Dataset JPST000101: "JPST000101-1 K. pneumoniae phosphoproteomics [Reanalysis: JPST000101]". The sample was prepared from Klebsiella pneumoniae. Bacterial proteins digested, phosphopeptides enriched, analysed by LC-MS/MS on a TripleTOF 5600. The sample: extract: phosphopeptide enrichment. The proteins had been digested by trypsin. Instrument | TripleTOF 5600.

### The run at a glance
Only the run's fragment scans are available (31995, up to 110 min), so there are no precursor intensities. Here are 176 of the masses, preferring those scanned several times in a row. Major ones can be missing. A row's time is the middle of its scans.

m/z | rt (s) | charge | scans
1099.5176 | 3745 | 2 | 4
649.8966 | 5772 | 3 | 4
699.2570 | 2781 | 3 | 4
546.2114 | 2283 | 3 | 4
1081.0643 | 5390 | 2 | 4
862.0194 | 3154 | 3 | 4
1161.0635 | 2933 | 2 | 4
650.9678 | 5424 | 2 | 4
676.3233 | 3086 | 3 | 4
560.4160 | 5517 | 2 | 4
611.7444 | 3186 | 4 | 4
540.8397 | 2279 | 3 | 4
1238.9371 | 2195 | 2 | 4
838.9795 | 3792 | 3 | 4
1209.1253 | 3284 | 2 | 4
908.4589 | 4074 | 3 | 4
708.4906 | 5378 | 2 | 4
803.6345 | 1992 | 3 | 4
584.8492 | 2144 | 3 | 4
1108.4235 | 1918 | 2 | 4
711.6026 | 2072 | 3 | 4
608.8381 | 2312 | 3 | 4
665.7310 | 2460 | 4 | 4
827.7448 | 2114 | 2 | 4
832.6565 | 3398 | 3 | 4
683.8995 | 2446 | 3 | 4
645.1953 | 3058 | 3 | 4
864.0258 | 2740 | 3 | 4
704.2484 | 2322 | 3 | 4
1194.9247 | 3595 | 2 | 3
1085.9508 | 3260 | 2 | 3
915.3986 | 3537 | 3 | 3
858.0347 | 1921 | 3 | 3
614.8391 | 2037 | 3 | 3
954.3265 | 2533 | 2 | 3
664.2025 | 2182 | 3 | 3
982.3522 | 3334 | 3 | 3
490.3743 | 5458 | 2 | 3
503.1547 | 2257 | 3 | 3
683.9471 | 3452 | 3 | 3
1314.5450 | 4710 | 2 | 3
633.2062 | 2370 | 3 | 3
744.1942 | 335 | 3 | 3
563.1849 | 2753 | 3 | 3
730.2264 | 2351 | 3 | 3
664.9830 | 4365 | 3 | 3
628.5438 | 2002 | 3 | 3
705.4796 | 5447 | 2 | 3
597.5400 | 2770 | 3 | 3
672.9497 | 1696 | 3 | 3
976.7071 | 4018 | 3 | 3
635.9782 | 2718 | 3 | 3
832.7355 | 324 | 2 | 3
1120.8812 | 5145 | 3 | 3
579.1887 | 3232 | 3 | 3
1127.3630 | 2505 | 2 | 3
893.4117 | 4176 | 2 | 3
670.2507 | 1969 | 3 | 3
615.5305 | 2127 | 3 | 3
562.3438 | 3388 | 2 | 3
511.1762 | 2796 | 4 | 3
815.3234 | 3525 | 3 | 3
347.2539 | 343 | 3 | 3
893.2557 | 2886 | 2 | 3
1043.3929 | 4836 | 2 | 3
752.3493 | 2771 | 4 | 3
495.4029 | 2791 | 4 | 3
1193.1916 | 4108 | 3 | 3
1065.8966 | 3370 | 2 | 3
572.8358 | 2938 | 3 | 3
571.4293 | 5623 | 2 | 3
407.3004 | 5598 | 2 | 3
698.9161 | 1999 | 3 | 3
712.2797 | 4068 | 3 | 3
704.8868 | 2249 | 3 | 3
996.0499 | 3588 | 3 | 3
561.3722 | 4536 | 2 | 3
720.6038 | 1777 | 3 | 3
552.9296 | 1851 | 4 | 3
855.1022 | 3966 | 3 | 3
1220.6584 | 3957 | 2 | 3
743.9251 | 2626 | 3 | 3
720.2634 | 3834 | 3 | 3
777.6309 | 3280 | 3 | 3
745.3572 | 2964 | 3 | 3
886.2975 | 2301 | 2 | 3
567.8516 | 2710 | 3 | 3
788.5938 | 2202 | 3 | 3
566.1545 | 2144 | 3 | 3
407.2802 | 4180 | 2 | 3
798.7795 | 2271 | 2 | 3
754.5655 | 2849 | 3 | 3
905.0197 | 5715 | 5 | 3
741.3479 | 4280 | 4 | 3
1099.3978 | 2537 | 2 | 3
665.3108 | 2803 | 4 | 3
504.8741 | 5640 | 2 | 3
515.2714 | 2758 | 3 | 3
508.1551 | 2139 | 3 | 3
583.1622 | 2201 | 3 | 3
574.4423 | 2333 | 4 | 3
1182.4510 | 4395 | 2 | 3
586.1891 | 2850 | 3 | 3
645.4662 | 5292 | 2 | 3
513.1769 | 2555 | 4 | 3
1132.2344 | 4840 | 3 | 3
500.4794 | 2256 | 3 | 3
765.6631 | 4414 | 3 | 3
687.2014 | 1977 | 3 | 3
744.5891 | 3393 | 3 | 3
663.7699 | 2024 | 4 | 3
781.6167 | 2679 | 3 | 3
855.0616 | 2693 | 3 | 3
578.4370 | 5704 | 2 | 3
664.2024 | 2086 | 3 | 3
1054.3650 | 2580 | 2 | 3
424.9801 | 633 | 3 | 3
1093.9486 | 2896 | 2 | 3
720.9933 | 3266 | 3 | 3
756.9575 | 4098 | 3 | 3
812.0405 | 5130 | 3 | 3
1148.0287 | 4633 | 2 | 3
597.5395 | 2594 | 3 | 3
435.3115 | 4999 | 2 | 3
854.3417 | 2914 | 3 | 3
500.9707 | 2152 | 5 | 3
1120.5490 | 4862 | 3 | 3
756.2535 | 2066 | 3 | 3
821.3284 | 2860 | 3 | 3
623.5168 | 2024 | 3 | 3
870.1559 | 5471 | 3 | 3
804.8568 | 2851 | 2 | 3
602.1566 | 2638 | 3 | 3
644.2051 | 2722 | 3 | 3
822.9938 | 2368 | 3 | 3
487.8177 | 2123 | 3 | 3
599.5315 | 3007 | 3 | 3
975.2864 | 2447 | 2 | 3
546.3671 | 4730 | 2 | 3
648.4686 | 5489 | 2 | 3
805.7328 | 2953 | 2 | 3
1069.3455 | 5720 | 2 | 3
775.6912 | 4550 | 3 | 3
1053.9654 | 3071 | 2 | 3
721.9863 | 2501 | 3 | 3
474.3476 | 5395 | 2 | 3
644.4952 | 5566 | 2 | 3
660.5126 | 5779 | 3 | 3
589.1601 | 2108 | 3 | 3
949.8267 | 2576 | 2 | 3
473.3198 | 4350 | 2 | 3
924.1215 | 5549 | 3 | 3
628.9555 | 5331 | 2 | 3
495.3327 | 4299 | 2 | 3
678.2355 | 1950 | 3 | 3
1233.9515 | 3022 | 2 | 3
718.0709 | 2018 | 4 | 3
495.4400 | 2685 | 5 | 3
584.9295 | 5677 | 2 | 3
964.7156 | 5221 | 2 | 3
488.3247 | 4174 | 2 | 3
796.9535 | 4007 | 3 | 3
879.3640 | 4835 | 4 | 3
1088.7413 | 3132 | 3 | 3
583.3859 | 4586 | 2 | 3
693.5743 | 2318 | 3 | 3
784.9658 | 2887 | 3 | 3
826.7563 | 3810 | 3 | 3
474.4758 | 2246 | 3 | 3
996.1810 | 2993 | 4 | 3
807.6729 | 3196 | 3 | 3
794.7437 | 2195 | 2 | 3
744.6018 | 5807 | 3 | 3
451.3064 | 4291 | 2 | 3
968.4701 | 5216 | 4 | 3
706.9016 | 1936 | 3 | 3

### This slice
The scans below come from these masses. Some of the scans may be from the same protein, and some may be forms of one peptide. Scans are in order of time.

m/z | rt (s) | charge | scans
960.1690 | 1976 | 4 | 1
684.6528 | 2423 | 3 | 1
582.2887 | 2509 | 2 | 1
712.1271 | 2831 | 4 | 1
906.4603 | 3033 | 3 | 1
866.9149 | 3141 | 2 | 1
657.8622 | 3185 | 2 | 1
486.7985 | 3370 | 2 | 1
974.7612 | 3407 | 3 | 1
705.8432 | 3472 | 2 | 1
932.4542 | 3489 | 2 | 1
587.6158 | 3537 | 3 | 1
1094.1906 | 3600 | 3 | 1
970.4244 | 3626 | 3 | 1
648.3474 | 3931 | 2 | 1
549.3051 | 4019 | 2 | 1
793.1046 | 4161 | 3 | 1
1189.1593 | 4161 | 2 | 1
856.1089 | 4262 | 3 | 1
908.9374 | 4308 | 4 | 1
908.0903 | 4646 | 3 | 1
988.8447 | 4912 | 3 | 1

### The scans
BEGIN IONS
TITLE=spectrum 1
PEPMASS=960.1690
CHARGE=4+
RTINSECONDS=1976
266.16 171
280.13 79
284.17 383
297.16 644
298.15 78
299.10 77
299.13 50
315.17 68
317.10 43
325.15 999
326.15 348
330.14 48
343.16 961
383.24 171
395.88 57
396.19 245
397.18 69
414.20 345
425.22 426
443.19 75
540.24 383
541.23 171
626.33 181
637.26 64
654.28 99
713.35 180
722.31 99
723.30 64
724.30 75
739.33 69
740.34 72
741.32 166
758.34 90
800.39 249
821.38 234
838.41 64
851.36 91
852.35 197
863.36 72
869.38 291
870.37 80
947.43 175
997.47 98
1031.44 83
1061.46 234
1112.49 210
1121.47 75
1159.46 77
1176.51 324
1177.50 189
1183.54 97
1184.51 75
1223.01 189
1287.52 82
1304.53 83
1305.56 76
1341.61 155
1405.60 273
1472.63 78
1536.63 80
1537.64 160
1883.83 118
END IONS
Assigned peaks: 284.17 is y2 +HK; 383.24 is y3 +V; 626.33 is y5 +NE; 713.35 is y6 +S; 800.39 is y7 +S; 947.43 is y8 +M[Oxidation]; 1061.46 is y9 +N; 1176.51 is y10 +D; 1304.53 is y11 +Q; 1405.60 is y12 +T; 1536.63 is y13 +M; 1121.47 is y22++; 343.16 is b3 +ENV; 414.20 is b4 +A; 739.33 is b7 +PNN; 838.41 is b8 +V; 266.16 is y2-H2O; 997.47 is y9-CH4SO; 1112.49 is y10-CH4SO; 1159.46 is y10-NH3; 1287.52 is y11-NH3; 1341.61 is y12-CH4SO; 1472.63 is y13-CH4SO; 325.15 is b3-H2O; 396.19 is b4-H2O; 397.18 is b4-NH3; 722.31 is b7-NH3; 821.38 is b8-NH3; 315.17 is a3; 326.15 is internal PNN; 330.14 is internal NSQ; 443.19 is internal NNVD; 540.24 is internal PNNVD; 654.28 is internal PNNVDN
Peptide call: ENVAPNNVDNSQINSGSGGTTGSTMTQDNM[Oxidation]SSNEVHK (confidence 0.90)
Source protein: Putative homeobox protein (FME62_09190, A0A1B2ZHX9)

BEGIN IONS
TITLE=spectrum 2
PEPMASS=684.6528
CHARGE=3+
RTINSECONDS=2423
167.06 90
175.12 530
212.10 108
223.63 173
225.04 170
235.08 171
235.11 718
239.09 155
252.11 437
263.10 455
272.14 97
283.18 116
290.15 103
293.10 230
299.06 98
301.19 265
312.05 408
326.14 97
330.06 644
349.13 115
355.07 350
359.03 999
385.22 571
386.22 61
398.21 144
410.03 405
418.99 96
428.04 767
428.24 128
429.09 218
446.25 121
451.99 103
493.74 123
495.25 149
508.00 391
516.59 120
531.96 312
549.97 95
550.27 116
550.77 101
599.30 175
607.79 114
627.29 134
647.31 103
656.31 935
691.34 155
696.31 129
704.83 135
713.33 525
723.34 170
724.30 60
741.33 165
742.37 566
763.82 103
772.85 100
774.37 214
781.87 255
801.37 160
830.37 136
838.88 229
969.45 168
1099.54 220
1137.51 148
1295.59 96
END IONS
Assigned peaks: 175.12 is y1 +R; 290.15 is y2 +D; 446.25 is y3 +R; 223.63 is y3++; 493.74 is y8++; 550.77 is y9++ +N; 607.79 is y10++ +N; 656.31 is y11++ +P; 713.33 is y12++ +N; 781.87 is y13++ +H; 838.88 is y14++ +N; 263.10 is b2 +DF; 627.29 is b5 +LNH; 741.33 is b6 +N; 272.14 is y2-H2O; 428.24 is y3-H2O; 801.37 is y6-NH3; 969.45 is y8-NH3; 647.31 is y11-H2O++; 704.83 is y12-NH3++; 830.37 is y14-NH3++; 724.30 is b6-NH3; 235.11 is a2; 599.30 is a5; 326.14 is internal NPN
Peptide call: DFLNHNPNNPAWADRDR (confidence 0.99)
Source protein: Transketolase (tktA_1, A0A2L1C0B8)

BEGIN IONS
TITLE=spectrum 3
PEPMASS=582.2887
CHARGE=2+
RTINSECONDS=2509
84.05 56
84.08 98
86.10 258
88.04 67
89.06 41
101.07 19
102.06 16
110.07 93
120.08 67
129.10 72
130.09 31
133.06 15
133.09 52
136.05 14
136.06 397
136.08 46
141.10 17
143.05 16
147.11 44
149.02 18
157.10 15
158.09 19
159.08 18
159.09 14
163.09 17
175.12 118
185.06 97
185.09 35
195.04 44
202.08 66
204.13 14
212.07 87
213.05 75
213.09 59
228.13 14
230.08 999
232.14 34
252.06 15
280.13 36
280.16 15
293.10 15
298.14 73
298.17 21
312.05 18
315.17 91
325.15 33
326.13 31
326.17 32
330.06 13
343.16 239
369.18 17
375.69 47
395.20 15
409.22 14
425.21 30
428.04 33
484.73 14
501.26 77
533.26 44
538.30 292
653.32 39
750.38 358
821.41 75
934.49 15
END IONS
Assigned peaks: 175.12 is y1 +R; 425.21 is y3 +SY; 538.30 is y4 +L; 653.32 is y5 +D; 750.38 is y6 +P; 375.69 is y6++; 821.41 is y7 +A; 934.49 is y8 +L; 230.08 is b2 +DN; 343.16 is b3 +L; 158.09 is y1-NH3; 212.07 is b2-H2O; 213.05 is b2-NH3; 325.15 is b3-H2O; 326.13 is b3-NH3; 88.04 is a1; 202.08 is a2; 315.17 is a3; 185.09 is internal PD-CO; 213.09 is internal PD; 228.13 is internal NL; 326.17 is internal PDL; 86.10 is imm L/I; 136.08 is imm Y
Peptide call: DNLAPDLSYR (confidence 0.99)
Source protein: Succinate dehydrogenase iron-sulfur subunit (frdB, A0A2X3FPA5)

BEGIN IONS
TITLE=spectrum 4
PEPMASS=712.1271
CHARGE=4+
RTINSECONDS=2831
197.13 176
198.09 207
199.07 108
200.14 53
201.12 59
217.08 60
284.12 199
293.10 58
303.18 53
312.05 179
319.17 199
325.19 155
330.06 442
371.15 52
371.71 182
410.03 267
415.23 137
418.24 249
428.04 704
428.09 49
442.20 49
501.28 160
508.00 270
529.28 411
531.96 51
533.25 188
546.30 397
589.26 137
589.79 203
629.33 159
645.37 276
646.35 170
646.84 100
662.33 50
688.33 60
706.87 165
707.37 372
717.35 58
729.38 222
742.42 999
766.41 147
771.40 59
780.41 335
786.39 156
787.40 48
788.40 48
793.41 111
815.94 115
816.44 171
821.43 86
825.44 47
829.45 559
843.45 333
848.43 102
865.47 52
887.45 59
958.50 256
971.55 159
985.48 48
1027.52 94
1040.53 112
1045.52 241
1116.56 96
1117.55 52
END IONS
Assigned peaks: 319.17 is y3 +SGR; 418.24 is y4 +V; 546.30 is y5 +Q; 645.37 is y6 +V; 742.42 is y7 +P; 371.71 is y7++; 829.45 is y8 +S; 415.23 is y8++; 958.50 is y9 +E; 1045.52 is y10 +S; 1116.56 is y11 +A; 887.45 is y26+++; 629.33 is b6; 843.45 is b8 +TL; 971.55 is b9 +K; 706.87 is b14++; 780.41 is b15++ +F; 865.47 is b17++ +VA; 529.28 is y5-NH3; 1027.52 is y10-H2O; 787.40 is y16-H2O++; 284.12 is b3-NH3; 825.44 is b8-H2O; 771.40 is b15-H2O++; 821.43 is b16-NH3++; 197.13 is internal PV; 199.07 is internal ES-H2O; 201.12 is internal SL; 217.08 is internal ES; 325.19 is internal PVQ; 371.15 is internal PGES; 442.20 is internal PGESA; 589.26 is internal PGESAF
Peptide call: KGDQSLTLKPGESAFVAASESPVQVSGR (confidence 0.90)
Source protein: Mannose-6-phosphate isomerase (manA, A0A483JRT4)

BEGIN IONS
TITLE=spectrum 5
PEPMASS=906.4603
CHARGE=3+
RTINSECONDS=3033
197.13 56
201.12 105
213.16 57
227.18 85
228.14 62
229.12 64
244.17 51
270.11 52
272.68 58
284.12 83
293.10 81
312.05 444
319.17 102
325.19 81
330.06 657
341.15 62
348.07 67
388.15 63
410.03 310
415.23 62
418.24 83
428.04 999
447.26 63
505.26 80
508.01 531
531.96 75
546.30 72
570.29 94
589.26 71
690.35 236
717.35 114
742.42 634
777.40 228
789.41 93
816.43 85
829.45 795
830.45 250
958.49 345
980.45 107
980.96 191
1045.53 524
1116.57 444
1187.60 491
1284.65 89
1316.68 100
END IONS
Compared with scan 4, this peptide measures about 128.12 Da lighter. Shared peaks include that scan's y4, y5, y7, y8, y8++, y9, y10 and y11.
Assigned peaks: 319.17 is y3 +SGR; 418.24 is y4 +V; 546.30 is y5 +Q; 742.42 is y7 +PV; 829.45 is y8 +S; 415.23 is y8++; 958.49 is y9 +E; 1045.53 is y10 +S; 1116.57 is y11 +A; 1187.60 is y12 +A; 388.15 is b4; 1284.65 is b13; 284.12 is internal PGE; 325.19 is internal PVQ; 589.26 is internal PGESAF
Peptide call: GDQSLTLKPGESAFVAASESPVQVSGR (confidence 0.90)
Source protein: Mannose-6-phosphate isomerase (manA, A0A483JRT4)

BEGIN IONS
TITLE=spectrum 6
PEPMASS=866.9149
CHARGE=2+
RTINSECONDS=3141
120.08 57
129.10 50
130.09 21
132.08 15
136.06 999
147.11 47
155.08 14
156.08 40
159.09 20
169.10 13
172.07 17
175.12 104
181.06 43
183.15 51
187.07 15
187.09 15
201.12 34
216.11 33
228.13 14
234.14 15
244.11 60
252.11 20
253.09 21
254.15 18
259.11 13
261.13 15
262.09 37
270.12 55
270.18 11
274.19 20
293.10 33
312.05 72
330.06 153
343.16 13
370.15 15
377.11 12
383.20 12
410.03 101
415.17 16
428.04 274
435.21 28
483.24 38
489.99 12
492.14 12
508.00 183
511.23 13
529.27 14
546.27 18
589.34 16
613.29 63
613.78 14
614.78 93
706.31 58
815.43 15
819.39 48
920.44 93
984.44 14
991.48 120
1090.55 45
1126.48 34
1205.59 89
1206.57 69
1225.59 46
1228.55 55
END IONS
Assigned peaks: 175.12 is y1 +R; 706.31 is y6; 819.39 is y7 +L; 920.44 is y8 +T; 991.48 is y9 +A; 1090.55 is y10 +V; 1205.59 is y11 +D; 244.11 is b2 +GW; 415.17 is b4 +GN; 511.23 is b5-NH3; 1225.59 is b12-NH3; 216.11 is a2; 159.09 is imm W
Peptide call: GWGNIDVATLSQNSDR (confidence 0.99)
Source protein: Pullulanase (B5L96_07690, A0A422ZEQ4)

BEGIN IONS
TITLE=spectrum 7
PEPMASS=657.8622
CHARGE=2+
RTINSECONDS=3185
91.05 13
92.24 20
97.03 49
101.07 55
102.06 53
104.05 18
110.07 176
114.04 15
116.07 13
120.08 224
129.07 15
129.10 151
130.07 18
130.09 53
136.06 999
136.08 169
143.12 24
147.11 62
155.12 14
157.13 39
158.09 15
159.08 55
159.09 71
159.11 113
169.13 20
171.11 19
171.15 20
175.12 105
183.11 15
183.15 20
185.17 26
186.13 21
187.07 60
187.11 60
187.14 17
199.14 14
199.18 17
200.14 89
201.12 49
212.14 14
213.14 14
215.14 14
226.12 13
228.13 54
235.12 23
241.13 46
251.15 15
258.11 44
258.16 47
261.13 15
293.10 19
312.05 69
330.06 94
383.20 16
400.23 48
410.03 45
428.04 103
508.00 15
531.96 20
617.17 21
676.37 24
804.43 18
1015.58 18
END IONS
Assigned peaks: 175.12 is y1 +R; 400.23 is y3 +PQ; 676.37 is y5 +YL; 804.43 is y6 +Q; 187.11 is b2 +SV; 158.09 is y1-NH3; 383.20 is y3-NH3; 159.11 is a2; 101.07 is imm Q; 136.08 is imm Y
Peptide call: SVNPLQYLPQR (confidence 0.90)
Source protein: Murein hydrolase activator NlpD (nlpD, A0A330TXW8)

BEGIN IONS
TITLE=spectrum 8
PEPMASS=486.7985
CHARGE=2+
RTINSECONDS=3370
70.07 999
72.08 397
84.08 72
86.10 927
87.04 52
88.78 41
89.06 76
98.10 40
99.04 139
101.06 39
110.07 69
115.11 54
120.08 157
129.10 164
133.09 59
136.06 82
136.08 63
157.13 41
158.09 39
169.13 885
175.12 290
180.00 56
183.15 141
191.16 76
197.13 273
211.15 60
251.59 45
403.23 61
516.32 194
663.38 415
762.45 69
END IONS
Assigned peaks: 175.12 is y1 +R; 403.23 is y3 +LD; 516.32 is y4 +L; 663.38 is y5 +F; 762.45 is y6 +V; 211.15 is b2 +IP; 158.09 is y1-NH3; 183.15 is a2; 169.13 is internal PV-CO; 197.13 is internal PV; 70.07 is imm P; 72.08 is imm V; 86.10 is imm L/I; 120.08 is imm F
Peptide call: IPVFLLDR (confidence 0.99)
Source protein: Periplasmic binding protein/LacI transcriptional regulator (ytfQ, A0A378B9I2)

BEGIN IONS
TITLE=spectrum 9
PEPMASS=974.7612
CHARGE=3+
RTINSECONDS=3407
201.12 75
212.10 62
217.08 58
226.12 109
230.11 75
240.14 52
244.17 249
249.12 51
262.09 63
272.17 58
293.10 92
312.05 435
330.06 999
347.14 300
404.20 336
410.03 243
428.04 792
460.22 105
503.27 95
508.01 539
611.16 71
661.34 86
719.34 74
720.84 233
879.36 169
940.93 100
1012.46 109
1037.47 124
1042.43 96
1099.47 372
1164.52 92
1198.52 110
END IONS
Assigned peaks: 244.17 is y2 +PK; 404.20 is y3 +C[Carbamidomethyl]; 503.27 is y4 +V; 719.34 is y6 +SE; 879.36 is y7 +C[Carbamidomethyl]; 1042.43 is y8 +Y; 1099.47 is y9 +G; 1198.52 is y10 +V; 347.14 is b3 +M[Oxidation]AQ; 460.22 is b4 +L; 1012.46 is b10-NH3
Peptide call: M[Oxidation]AQLNGQNGVWTC[Carbamidomethyl]TFVGYC[Carbamidomethyl]SEVC[Carbamidomethyl]PK (confidence 0.90)
Source protein: Succinate dehydrogenase iron-sulfur subunit (frdB, A0A2X3FPA5)

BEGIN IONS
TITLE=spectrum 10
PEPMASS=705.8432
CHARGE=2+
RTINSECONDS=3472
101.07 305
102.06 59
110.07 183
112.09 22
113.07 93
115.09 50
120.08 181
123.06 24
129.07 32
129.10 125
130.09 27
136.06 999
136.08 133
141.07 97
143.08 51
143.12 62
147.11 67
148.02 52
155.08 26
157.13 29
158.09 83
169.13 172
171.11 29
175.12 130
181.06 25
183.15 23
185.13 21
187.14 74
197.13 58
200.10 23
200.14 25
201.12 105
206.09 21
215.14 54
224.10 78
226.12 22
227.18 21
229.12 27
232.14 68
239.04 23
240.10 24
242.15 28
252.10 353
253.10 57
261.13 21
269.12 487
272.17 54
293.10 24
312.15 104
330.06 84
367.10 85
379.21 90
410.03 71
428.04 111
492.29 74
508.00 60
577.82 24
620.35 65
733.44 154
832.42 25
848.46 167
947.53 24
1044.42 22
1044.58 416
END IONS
Assigned peaks: 175.12 is y1 +R; 232.14 is y2 +G; 379.21 is y3 +F; 492.29 is y4 +I; 620.35 is y5 +Q; 733.44 is y6 +L; 848.46 is y7 +D; 947.53 is y8 +V; 1044.58 is y9 +P; 239.04 is b2 +S[Phospho]A; 367.10 is b3 +Q; 158.09 is y1-NH3; 577.82 is y10-H2O++; 141.07 is b2-H3PO4; 269.12 is b3-H3PO4; 312.15 is internal PVD; 101.07 is imm Q; 112.09 is imm R-NH3; 120.08 is imm F
Peptide call: S[Phospho]AQPVDLQIFGR (confidence 0.99)
Source protein: Cell division protein ZapA (zapA, A6TDS2)

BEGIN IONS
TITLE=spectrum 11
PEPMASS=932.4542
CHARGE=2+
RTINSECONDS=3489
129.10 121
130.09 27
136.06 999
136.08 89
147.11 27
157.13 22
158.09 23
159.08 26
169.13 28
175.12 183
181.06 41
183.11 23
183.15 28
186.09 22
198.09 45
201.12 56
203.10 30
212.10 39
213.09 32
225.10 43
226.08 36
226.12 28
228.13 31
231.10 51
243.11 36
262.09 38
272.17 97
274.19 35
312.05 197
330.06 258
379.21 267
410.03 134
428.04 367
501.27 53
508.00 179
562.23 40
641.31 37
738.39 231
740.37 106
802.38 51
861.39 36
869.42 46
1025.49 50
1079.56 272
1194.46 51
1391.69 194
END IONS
Assigned peaks: 175.12 is y1 +R; 379.21 is y3 +GF; 641.31 is y5 +FD; 740.37 is y6 +V; 869.42 is y7 +E; 1079.56 is y9 +PI; 1391.69 is y13; 231.10 is b2 +TE; 158.09 is y1-NH3; 213.09 is b2-H2O; 203.10 is a2; 212.10 is internal PGG
Peptide call: TEQNPGGTPIEVFDGFR (confidence 0.90)
Source protein: Putative non-heme chloroperoxidase (cpo, A0A332W548)

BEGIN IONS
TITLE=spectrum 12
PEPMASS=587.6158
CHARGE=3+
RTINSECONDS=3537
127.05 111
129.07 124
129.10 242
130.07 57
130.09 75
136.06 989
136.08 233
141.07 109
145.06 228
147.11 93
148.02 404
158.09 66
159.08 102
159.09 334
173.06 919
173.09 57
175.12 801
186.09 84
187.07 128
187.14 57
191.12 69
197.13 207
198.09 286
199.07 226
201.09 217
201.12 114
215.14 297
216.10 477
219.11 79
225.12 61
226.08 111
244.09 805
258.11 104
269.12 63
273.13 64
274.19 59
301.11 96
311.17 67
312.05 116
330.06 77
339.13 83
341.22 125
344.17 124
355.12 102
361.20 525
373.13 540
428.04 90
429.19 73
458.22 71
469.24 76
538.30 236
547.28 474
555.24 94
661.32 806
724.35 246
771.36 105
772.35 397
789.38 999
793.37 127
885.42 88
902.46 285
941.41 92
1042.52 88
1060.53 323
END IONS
Assigned peaks: 175.12 is y1 +R; 361.20 is y2 +W; 547.28 is y3 +W; 661.32 is y4 +N; 789.38 is y5 +Q; 902.46 is y6 +I; 1060.53 is y8 +GT; 173.06 is b2 +DG; 244.09 is b3 +A; 373.13 is b4 +E; 158.09 is y1-NH3; 344.17 is y2-NH3; 772.35 is y5-NH3; 1042.52 is y8-H2O; 226.08 is b3-H2O; 355.12 is b4-H2O; 555.24 is b6-H2O; 145.06 is a2; 216.10 is a3; 129.07 is internal GA; 141.07 is internal GT-H2O; 159.08 is internal GT; 173.09 is internal AE-CO; 186.09 is internal QG; 187.14 is internal TI-CO; 197.13 is internal TI-H2O; 201.09 is internal AE; 201.12 is internal IS; 215.14 is internal TI; 258.11 is internal GAE; 429.19 is internal QNW; 159.09 is imm W
Peptide call: DGAEISQGTIQNWWR (confidence 0.99)
Source protein: Putative non-heme chloroperoxidase (cpo, A0A332W548)

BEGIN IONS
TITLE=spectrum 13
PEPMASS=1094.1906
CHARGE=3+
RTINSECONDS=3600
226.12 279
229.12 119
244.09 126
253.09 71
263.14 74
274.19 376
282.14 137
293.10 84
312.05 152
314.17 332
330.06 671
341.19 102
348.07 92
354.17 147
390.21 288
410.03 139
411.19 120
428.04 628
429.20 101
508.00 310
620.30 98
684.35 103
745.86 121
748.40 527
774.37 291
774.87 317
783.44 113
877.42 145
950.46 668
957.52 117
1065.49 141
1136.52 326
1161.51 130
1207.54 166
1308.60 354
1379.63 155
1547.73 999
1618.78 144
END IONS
Assigned peaks: 390.21 is y3 +SQR; 620.30 is y5 +TE; 748.40 is y6 +K; 950.46 is y8 +SD; 1065.49 is y9 +D; 1136.52 is y10 +A; 1207.54 is y11 +A; 1308.60 is y12 +T; 1379.63 is y13 +A; 1547.73 is y15 +PA; 774.37 is y15++; 1618.78 is y16 +A; 229.12 is b2 +EV; 429.20 is b4 +AE; 282.14 is b3-H2O; 411.19 is b4-H2O; 244.09 is internal DGA; 314.17 is internal AEL; 341.19 is internal PAAT; 774.87 is y15++ M+1
Peptide call: EVAELLGFTITEDDGAAPAATAADSDKTESQR selected as M+1 (confidence 0.90)
Source protein: Ethanolamine utilization protein EutQ (eutQ, A0A332HSQ8)

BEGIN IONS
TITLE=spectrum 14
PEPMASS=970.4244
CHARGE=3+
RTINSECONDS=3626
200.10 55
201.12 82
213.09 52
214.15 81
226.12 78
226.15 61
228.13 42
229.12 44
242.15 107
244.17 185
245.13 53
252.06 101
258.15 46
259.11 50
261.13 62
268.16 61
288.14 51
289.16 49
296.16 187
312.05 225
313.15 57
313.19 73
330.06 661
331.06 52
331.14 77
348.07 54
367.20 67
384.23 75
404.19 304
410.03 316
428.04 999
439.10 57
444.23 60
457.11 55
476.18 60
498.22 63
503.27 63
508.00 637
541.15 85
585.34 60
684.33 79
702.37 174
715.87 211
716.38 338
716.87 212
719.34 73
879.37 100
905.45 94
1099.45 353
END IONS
Assigned peaks: 244.17 is y2 +PK; 404.19 is y3 +C[Carbamidomethyl]; 503.27 is y4 +V; 719.34 is y6 +SE; 879.37 is y7 +C[Carbamidomethyl]; 1099.45 is y9 +GY; 331.14 is b3 +MAQ; 444.23 is b4 +L; 226.15 is y2-H2O
Peptide call: MAQLNGQN[Deamidated]GVWTC[Carbamidomethyl]TFVGYC[Carbamidomethyl]SEVC[Carbamidomethyl]PK selected as M+2 (confidence 0.45); alternatively MAQLN[Deamidated]GQNGVWTC[Carbamidomethyl]TFVGYC[Carbamidomethyl]SEVC[Carbamidomethyl]PK selected as M+2 (confidence 0.40)
Source protein: Succinate dehydrogenase iron-sulfur subunit (frdB, A0A2X3FPA5)

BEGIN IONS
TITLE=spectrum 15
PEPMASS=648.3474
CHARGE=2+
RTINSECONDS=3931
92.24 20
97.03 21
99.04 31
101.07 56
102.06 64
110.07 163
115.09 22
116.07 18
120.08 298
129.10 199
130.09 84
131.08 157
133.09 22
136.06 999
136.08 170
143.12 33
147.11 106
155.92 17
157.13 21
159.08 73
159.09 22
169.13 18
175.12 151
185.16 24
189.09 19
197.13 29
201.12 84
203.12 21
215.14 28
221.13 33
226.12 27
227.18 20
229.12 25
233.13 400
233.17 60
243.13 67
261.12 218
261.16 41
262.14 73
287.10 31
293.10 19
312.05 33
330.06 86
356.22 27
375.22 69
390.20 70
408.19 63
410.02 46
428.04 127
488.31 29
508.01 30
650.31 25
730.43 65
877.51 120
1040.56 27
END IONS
Assigned peaks: 147.11 is y1 +K; 262.14 is y2 +D; 375.22 is y3 +L; 488.31 is y4 +I; 730.43 is y6 +LE; 877.51 is y7 +F; 1040.56 is y8 +Y; 159.08 is b2 +SA; 129.10 is y1-H2O; 130.09 is y1-NH3; 131.08 is a2; 356.22 is internal LEI; 390.20 is internal FLE; 408.19 is internal PYF; 650.31 is internal PYFLE; 102.06 is imm E; 120.08 is imm F; 136.08 is imm Y
Peptide call: SAPYFLEILDK (confidence 0.99)
Source protein: Sugar phosphatase YidA (yidA, A0A378AIY2)

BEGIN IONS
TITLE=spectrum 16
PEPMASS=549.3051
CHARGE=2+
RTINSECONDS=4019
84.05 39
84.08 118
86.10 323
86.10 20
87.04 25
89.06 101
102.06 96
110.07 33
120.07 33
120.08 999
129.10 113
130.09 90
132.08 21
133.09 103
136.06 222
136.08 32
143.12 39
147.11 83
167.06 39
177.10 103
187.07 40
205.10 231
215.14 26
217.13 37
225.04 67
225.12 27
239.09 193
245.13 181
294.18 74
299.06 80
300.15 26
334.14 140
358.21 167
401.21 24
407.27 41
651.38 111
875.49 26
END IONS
Assigned peaks: 147.11 is y1 +K; 294.18 is y2 +F; 407.27 is y3 +L; 651.38 is y5 +PF; 205.10 is b2 +FG; 334.14 is b3 +E; 129.10 is y1-H2O; 130.09 is y1-NH3; 177.10 is a2; 187.07 is internal GE; 217.13 is internal PF-CO; 245.13 is internal PF; 300.15 is internal GEL; 358.21 is internal LPF; 84.05 is imm E-H2O; 84.08 is imm K-NH3; 86.10 is imm L/I; 102.06 is imm E; 120.08 is imm F
Peptide call: FGELPFLFK (confidence 0.99)
Source protein: Mannose-6-phosphate isomerase (manA, A0A483JRT4)

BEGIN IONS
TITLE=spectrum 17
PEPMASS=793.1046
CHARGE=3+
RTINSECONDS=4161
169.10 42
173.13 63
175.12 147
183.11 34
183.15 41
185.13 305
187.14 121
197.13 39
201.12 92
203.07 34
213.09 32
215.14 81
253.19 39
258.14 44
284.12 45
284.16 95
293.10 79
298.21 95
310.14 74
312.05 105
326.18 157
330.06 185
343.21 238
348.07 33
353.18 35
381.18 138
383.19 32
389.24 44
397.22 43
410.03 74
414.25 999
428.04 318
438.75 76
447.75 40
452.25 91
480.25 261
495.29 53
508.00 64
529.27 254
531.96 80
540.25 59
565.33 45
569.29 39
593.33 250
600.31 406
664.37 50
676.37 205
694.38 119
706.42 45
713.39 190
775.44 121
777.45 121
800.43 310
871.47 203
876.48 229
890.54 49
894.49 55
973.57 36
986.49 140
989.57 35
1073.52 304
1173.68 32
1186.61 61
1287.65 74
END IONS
Assigned peaks: 175.12 is y1 +R; 343.21 is y3 +PA; 414.25 is y4 +A; 529.27 is y5 +D; 600.31 is y6 +A; 713.39 is y7 +L; 800.43 is y8 +S; 871.47 is y9 +A; 986.49 is y10 +D; 1073.52 is y11 +S; 1186.61 is y12 +L; 1287.65 is y13 +T; 185.13 is b2 +IA; 298.21 is b3 +L; 777.45 is b8; 890.54 is b9 +L; 326.18 is y3-NH3; 397.22 is y4-NH3; 973.57 is b10-H2O; 1173.68 is b12-H2O; 169.10 is internal AP; 173.13 is internal TV-CO; 183.11 is internal TV-H2O; 187.14 is internal LT-CO; 197.13 is internal LT-H2O; 201.12 is internal TV; 203.07 is internal SD; 213.09 is internal PD; 215.14 is internal LT; 284.12 is internal PDA; 310.14 is internal PPD; 381.18 is internal PPDA; 383.19 is internal PDAV; 480.25 is internal PPDAV; 593.33 is internal PPDAVL
Peptide call: IALPPDAVLTVTLSDASLADAPAR (confidence 0.98)
Source protein: Glycoprotein-polysaccharide metabolism (BANRA_00566, W9BEM8)

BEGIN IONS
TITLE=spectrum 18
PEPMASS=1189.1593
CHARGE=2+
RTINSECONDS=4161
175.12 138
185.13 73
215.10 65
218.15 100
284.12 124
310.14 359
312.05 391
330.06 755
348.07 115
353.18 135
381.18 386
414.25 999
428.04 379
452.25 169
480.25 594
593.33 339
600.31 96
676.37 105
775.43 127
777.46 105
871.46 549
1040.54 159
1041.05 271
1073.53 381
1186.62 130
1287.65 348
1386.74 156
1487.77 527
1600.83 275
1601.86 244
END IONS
Same neutral mass as scan 17, at another charge and at about the same time. Recurring here: scan 17's b8, y1, y4, y6, y9, y11, y12 and y13.
Assigned peaks: 175.12 is y1 +R; 414.25 is y4 +APA; 600.31 is y6 +AD; 871.46 is y9 +ASL; 1073.53 is y11 +SD; 1186.62 is y12 +L; 1287.65 is y13 +T; 1386.74 is y14 +V; 1487.77 is y15 +T; 1600.83 is y16 +L; 1040.54 is y21++; 185.13 is b2 +IA; 777.46 is b8; 284.12 is internal PDA; 310.14 is internal PPD; 381.18 is internal PPDA; 593.33 is internal PPDAVL; 1041.05 is y21++ M+1
Peptide call: IALPPDAVLTVTLSDASLADAPAR (confidence 0.99)
Source protein: Glycoprotein-polysaccharide metabolism (BANRA_00566, W9BEM8)

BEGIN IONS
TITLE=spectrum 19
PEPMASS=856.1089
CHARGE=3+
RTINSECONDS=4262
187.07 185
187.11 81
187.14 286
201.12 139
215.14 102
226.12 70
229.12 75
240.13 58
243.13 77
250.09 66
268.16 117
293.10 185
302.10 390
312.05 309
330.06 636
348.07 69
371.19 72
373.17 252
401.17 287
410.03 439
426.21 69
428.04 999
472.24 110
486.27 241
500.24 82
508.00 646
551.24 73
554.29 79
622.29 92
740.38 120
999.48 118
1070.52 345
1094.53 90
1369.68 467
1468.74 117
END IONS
Assigned peaks: 554.29 is y5; 740.38 is y7 +SV; 999.48 is y9 +C[Carbamidomethyl]V; 1070.52 is y10 +A; 1369.68 is y13 +GEI; 1468.74 is y14 +V; 187.07 is b2 +GE; 302.10 is b3 +D; 401.17 is b4 +V; 500.24 is b5 +V; 373.17 is a4; 472.24 is a5; 268.16 is internal IPG; 371.19 is internal GEIA; 486.27 is internal PGLFA
Peptide call: GEDVVIPGLFAVGEIAC[Carbamidomethyl]VSVHGANR (confidence 0.90)
Source protein: Succinate dehydrogenase flavoprotein subunit (sdhA, A0A377XNM9)

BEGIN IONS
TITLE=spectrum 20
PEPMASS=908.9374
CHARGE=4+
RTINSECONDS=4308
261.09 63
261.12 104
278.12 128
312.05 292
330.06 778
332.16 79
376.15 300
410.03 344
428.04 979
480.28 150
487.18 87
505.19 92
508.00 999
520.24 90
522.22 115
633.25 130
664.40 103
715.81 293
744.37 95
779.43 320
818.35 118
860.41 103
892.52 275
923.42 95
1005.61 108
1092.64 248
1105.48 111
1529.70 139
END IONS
Assigned peaks: 480.28 is y4; 664.40 is y6 +AL; 779.43 is y7 +D; 892.52 is y8 +L; 1005.61 is y9 +L; 1092.64 is y10 +S; 278.12 is b2 +YN; 261.09 is b2-NH3; 487.18 is b4-NH3; 376.15 is internal PYD; 633.25 is internal PYDEQ
Peptide call: YNPEVDTAPHSAFYDVPYDEQTSLLDALGYIK selected as M+1 (confidence 0.60)
Source protein: Succinate dehydrogenase iron-sulfur subunit (frdB, A0A2X3FPA5), if the peptide is right

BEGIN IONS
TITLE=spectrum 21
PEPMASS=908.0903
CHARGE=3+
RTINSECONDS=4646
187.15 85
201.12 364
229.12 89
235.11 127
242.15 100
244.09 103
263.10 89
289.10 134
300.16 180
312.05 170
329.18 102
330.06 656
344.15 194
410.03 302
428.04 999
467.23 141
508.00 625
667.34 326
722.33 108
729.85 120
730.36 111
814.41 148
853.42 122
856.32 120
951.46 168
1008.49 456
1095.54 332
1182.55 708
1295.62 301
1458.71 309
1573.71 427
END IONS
Assigned peaks: 467.23 is y3 +YER; 667.34 is y5 +SI; 814.41 is y6 +F; 951.46 is y7 +H; 1008.49 is y8 +G; 1095.54 is y9 +S; 1182.55 is y10 +S; 1295.62 is y11 +L; 1458.71 is y12 +Y; 729.85 is y12++; 1573.71 is y13 +D; 300.16 is b3 +ALD; 201.12 is internal SL; 229.12 is internal LD; 235.11 is internal FS; 263.10 is internal DF
Peptide call: ALDDFC[Carbamidomethyl]QSLVDYLSSGHFSIYER (confidence 0.99)
Source protein: Regulator of sigma D (rsd, A0A7X1HT25)

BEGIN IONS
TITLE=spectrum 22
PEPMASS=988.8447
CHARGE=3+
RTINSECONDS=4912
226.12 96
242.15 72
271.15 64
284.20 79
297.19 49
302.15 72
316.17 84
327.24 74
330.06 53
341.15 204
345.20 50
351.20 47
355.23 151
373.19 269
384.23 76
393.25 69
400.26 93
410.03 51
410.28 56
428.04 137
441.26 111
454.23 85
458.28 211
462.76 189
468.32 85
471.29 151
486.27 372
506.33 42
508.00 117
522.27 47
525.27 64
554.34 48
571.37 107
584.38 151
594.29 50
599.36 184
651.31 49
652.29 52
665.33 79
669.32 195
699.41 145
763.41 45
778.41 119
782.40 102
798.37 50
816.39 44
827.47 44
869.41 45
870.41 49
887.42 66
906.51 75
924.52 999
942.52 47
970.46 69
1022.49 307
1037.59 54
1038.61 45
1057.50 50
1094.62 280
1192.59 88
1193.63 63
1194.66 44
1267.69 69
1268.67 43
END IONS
Assigned peaks: 1022.49 is y9; 1192.59 is y11 +GI; 316.17 is b3 +MAL; 373.19 is b4 +G; 486.27 is b5 +I; 599.36 is b6 +L; 1038.61 is b11; 1267.69 is b13 +ND; 400.26 is y4-H3PO4; 471.29 is y5-H3PO4; 584.38 is y6-H3PO4; 665.33 is y6-NH3; 699.41 is y7-H3PO4; 827.47 is y8-H3PO4; 924.52 is y9-H3PO4; 462.76 is y9-H3PO4++; 1037.59 is y10-H3PO4; 1094.62 is y11-H3PO4; 458.28 is a5; 571.37 is a6; 226.12 is internal PQ; 242.15 is internal ALG; 284.20 is internal LGI; 341.15 is internal PQD; 355.23 is internal ALGI; 454.23 is internal IPQD; 525.27 is internal PQDLA
Peptide call: MALGILPLGTANDFATSVGIPQDLAS[Phospho]ALK (confidence 0.99)
Source protein: Transcription regulator (yegS, A0A447RL25)

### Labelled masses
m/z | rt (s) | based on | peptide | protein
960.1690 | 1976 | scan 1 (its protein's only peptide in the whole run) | ENVAPNNVDNSQINSGSGGTTGSTMTQDNM[Oxidation]SSNEVHK | Putative homeobox protein (A0A1B2ZHX9) (rests on one peptide)
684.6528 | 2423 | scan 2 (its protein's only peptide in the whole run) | DFLNHNPNNPAWADRDR | Transketolase (A0A2L1C0B8) (rests on one peptide)
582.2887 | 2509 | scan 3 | DNLAPDLSYR | frdB
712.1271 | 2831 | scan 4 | KGDQSLTLKPGESAFVAASESPVQVSGR | manA
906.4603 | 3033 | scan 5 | GDQSLTLKPGESAFVAASESPVQVSGR | manA
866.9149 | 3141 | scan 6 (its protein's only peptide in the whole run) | GWGNIDVATLSQNSDR | Pullulanase (A0A422ZEQ4) (rests on one peptide)
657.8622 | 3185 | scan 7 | SVNPLQYLPQR | nlpD
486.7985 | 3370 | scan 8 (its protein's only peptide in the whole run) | IPVFLLDR | ytfQ (rests on one peptide)
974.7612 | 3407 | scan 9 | M[Oxidation]AQLNGQNGVWTC[Carbamidomethyl]TFVGYC[Carbamidomethyl]SEVC[Carbamidomethyl]PK | frdB
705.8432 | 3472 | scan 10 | S[Phospho]AQPVDLQIFGR | zapA
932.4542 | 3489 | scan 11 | TEQNPGGTPIEVFDGFR | cpo
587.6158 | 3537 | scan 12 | DGAEISQGTIQNWWR | cpo
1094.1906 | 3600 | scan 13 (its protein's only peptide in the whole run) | EVAELLGFTITEDDGAAPAATAADSDKTESQR selected as M+1 | eutQ (rests on one peptide)
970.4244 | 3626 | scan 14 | MAQLNGQN[Deamidated]GVWTC[Carbamidomethyl]TFVGYC[Carbamidomethyl]SEVC[Carbamidomethyl]PK selected as M+2 (uncertain) | frdB
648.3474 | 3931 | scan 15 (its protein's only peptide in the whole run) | SAPYFLEILDK | yidA (rests on one peptide)
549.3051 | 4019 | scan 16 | FGELPFLFK | manA
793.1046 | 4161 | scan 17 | IALPPDAVLTVTLSDASLADAPAR | Glycoprotein-polysaccharide metabolism (W9BEM8)
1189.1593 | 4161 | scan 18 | IALPPDAVLTVTLSDASLADAPAR | Glycoprotein-polysaccharide metabolism (W9BEM8)
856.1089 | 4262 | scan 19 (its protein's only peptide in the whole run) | GEDVVIPGLFAVGEIAC[Carbamidomethyl]VSVHGANR | sdhA (rests on one peptide)
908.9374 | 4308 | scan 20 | YNPEVDTAPHSAFYDVPYDEQTSLLDALGYIK selected as M+1 (uncertain) | frdB, if the peptide is right
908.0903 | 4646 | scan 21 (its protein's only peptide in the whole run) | ALDDFC[Carbamidomethyl]QSLVDYLSSGHFSIYER | rsd (rests on one peptide)
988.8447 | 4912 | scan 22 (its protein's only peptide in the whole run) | MALGILPLGTANDFATSVGIPQDLAS[Phospho]ALK | yegS (rests on one peptide)

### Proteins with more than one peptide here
- Scans 3, 9 and 14: 2 peptides of Succinate dehydrogenase iron-sulfur subunit (frdB, A0A2X3FPA5). These scans cover residues 46-55 and 193-217 of its 249 residues. Scan 20 may belong here too.
- Scans 4, 5 and 16: 3 peptides of Mannose-6-phosphate isomerase (manA, A0A483JRT4). These scans cover residues 78-86 and 354-381 of its 392 residues.
- Scans 11 and 12: 2 peptides of Putative non-heme chloroperoxidase (cpo, A0A332W548). These scans cover residues 133-149 and 174-188 of its 278 residues.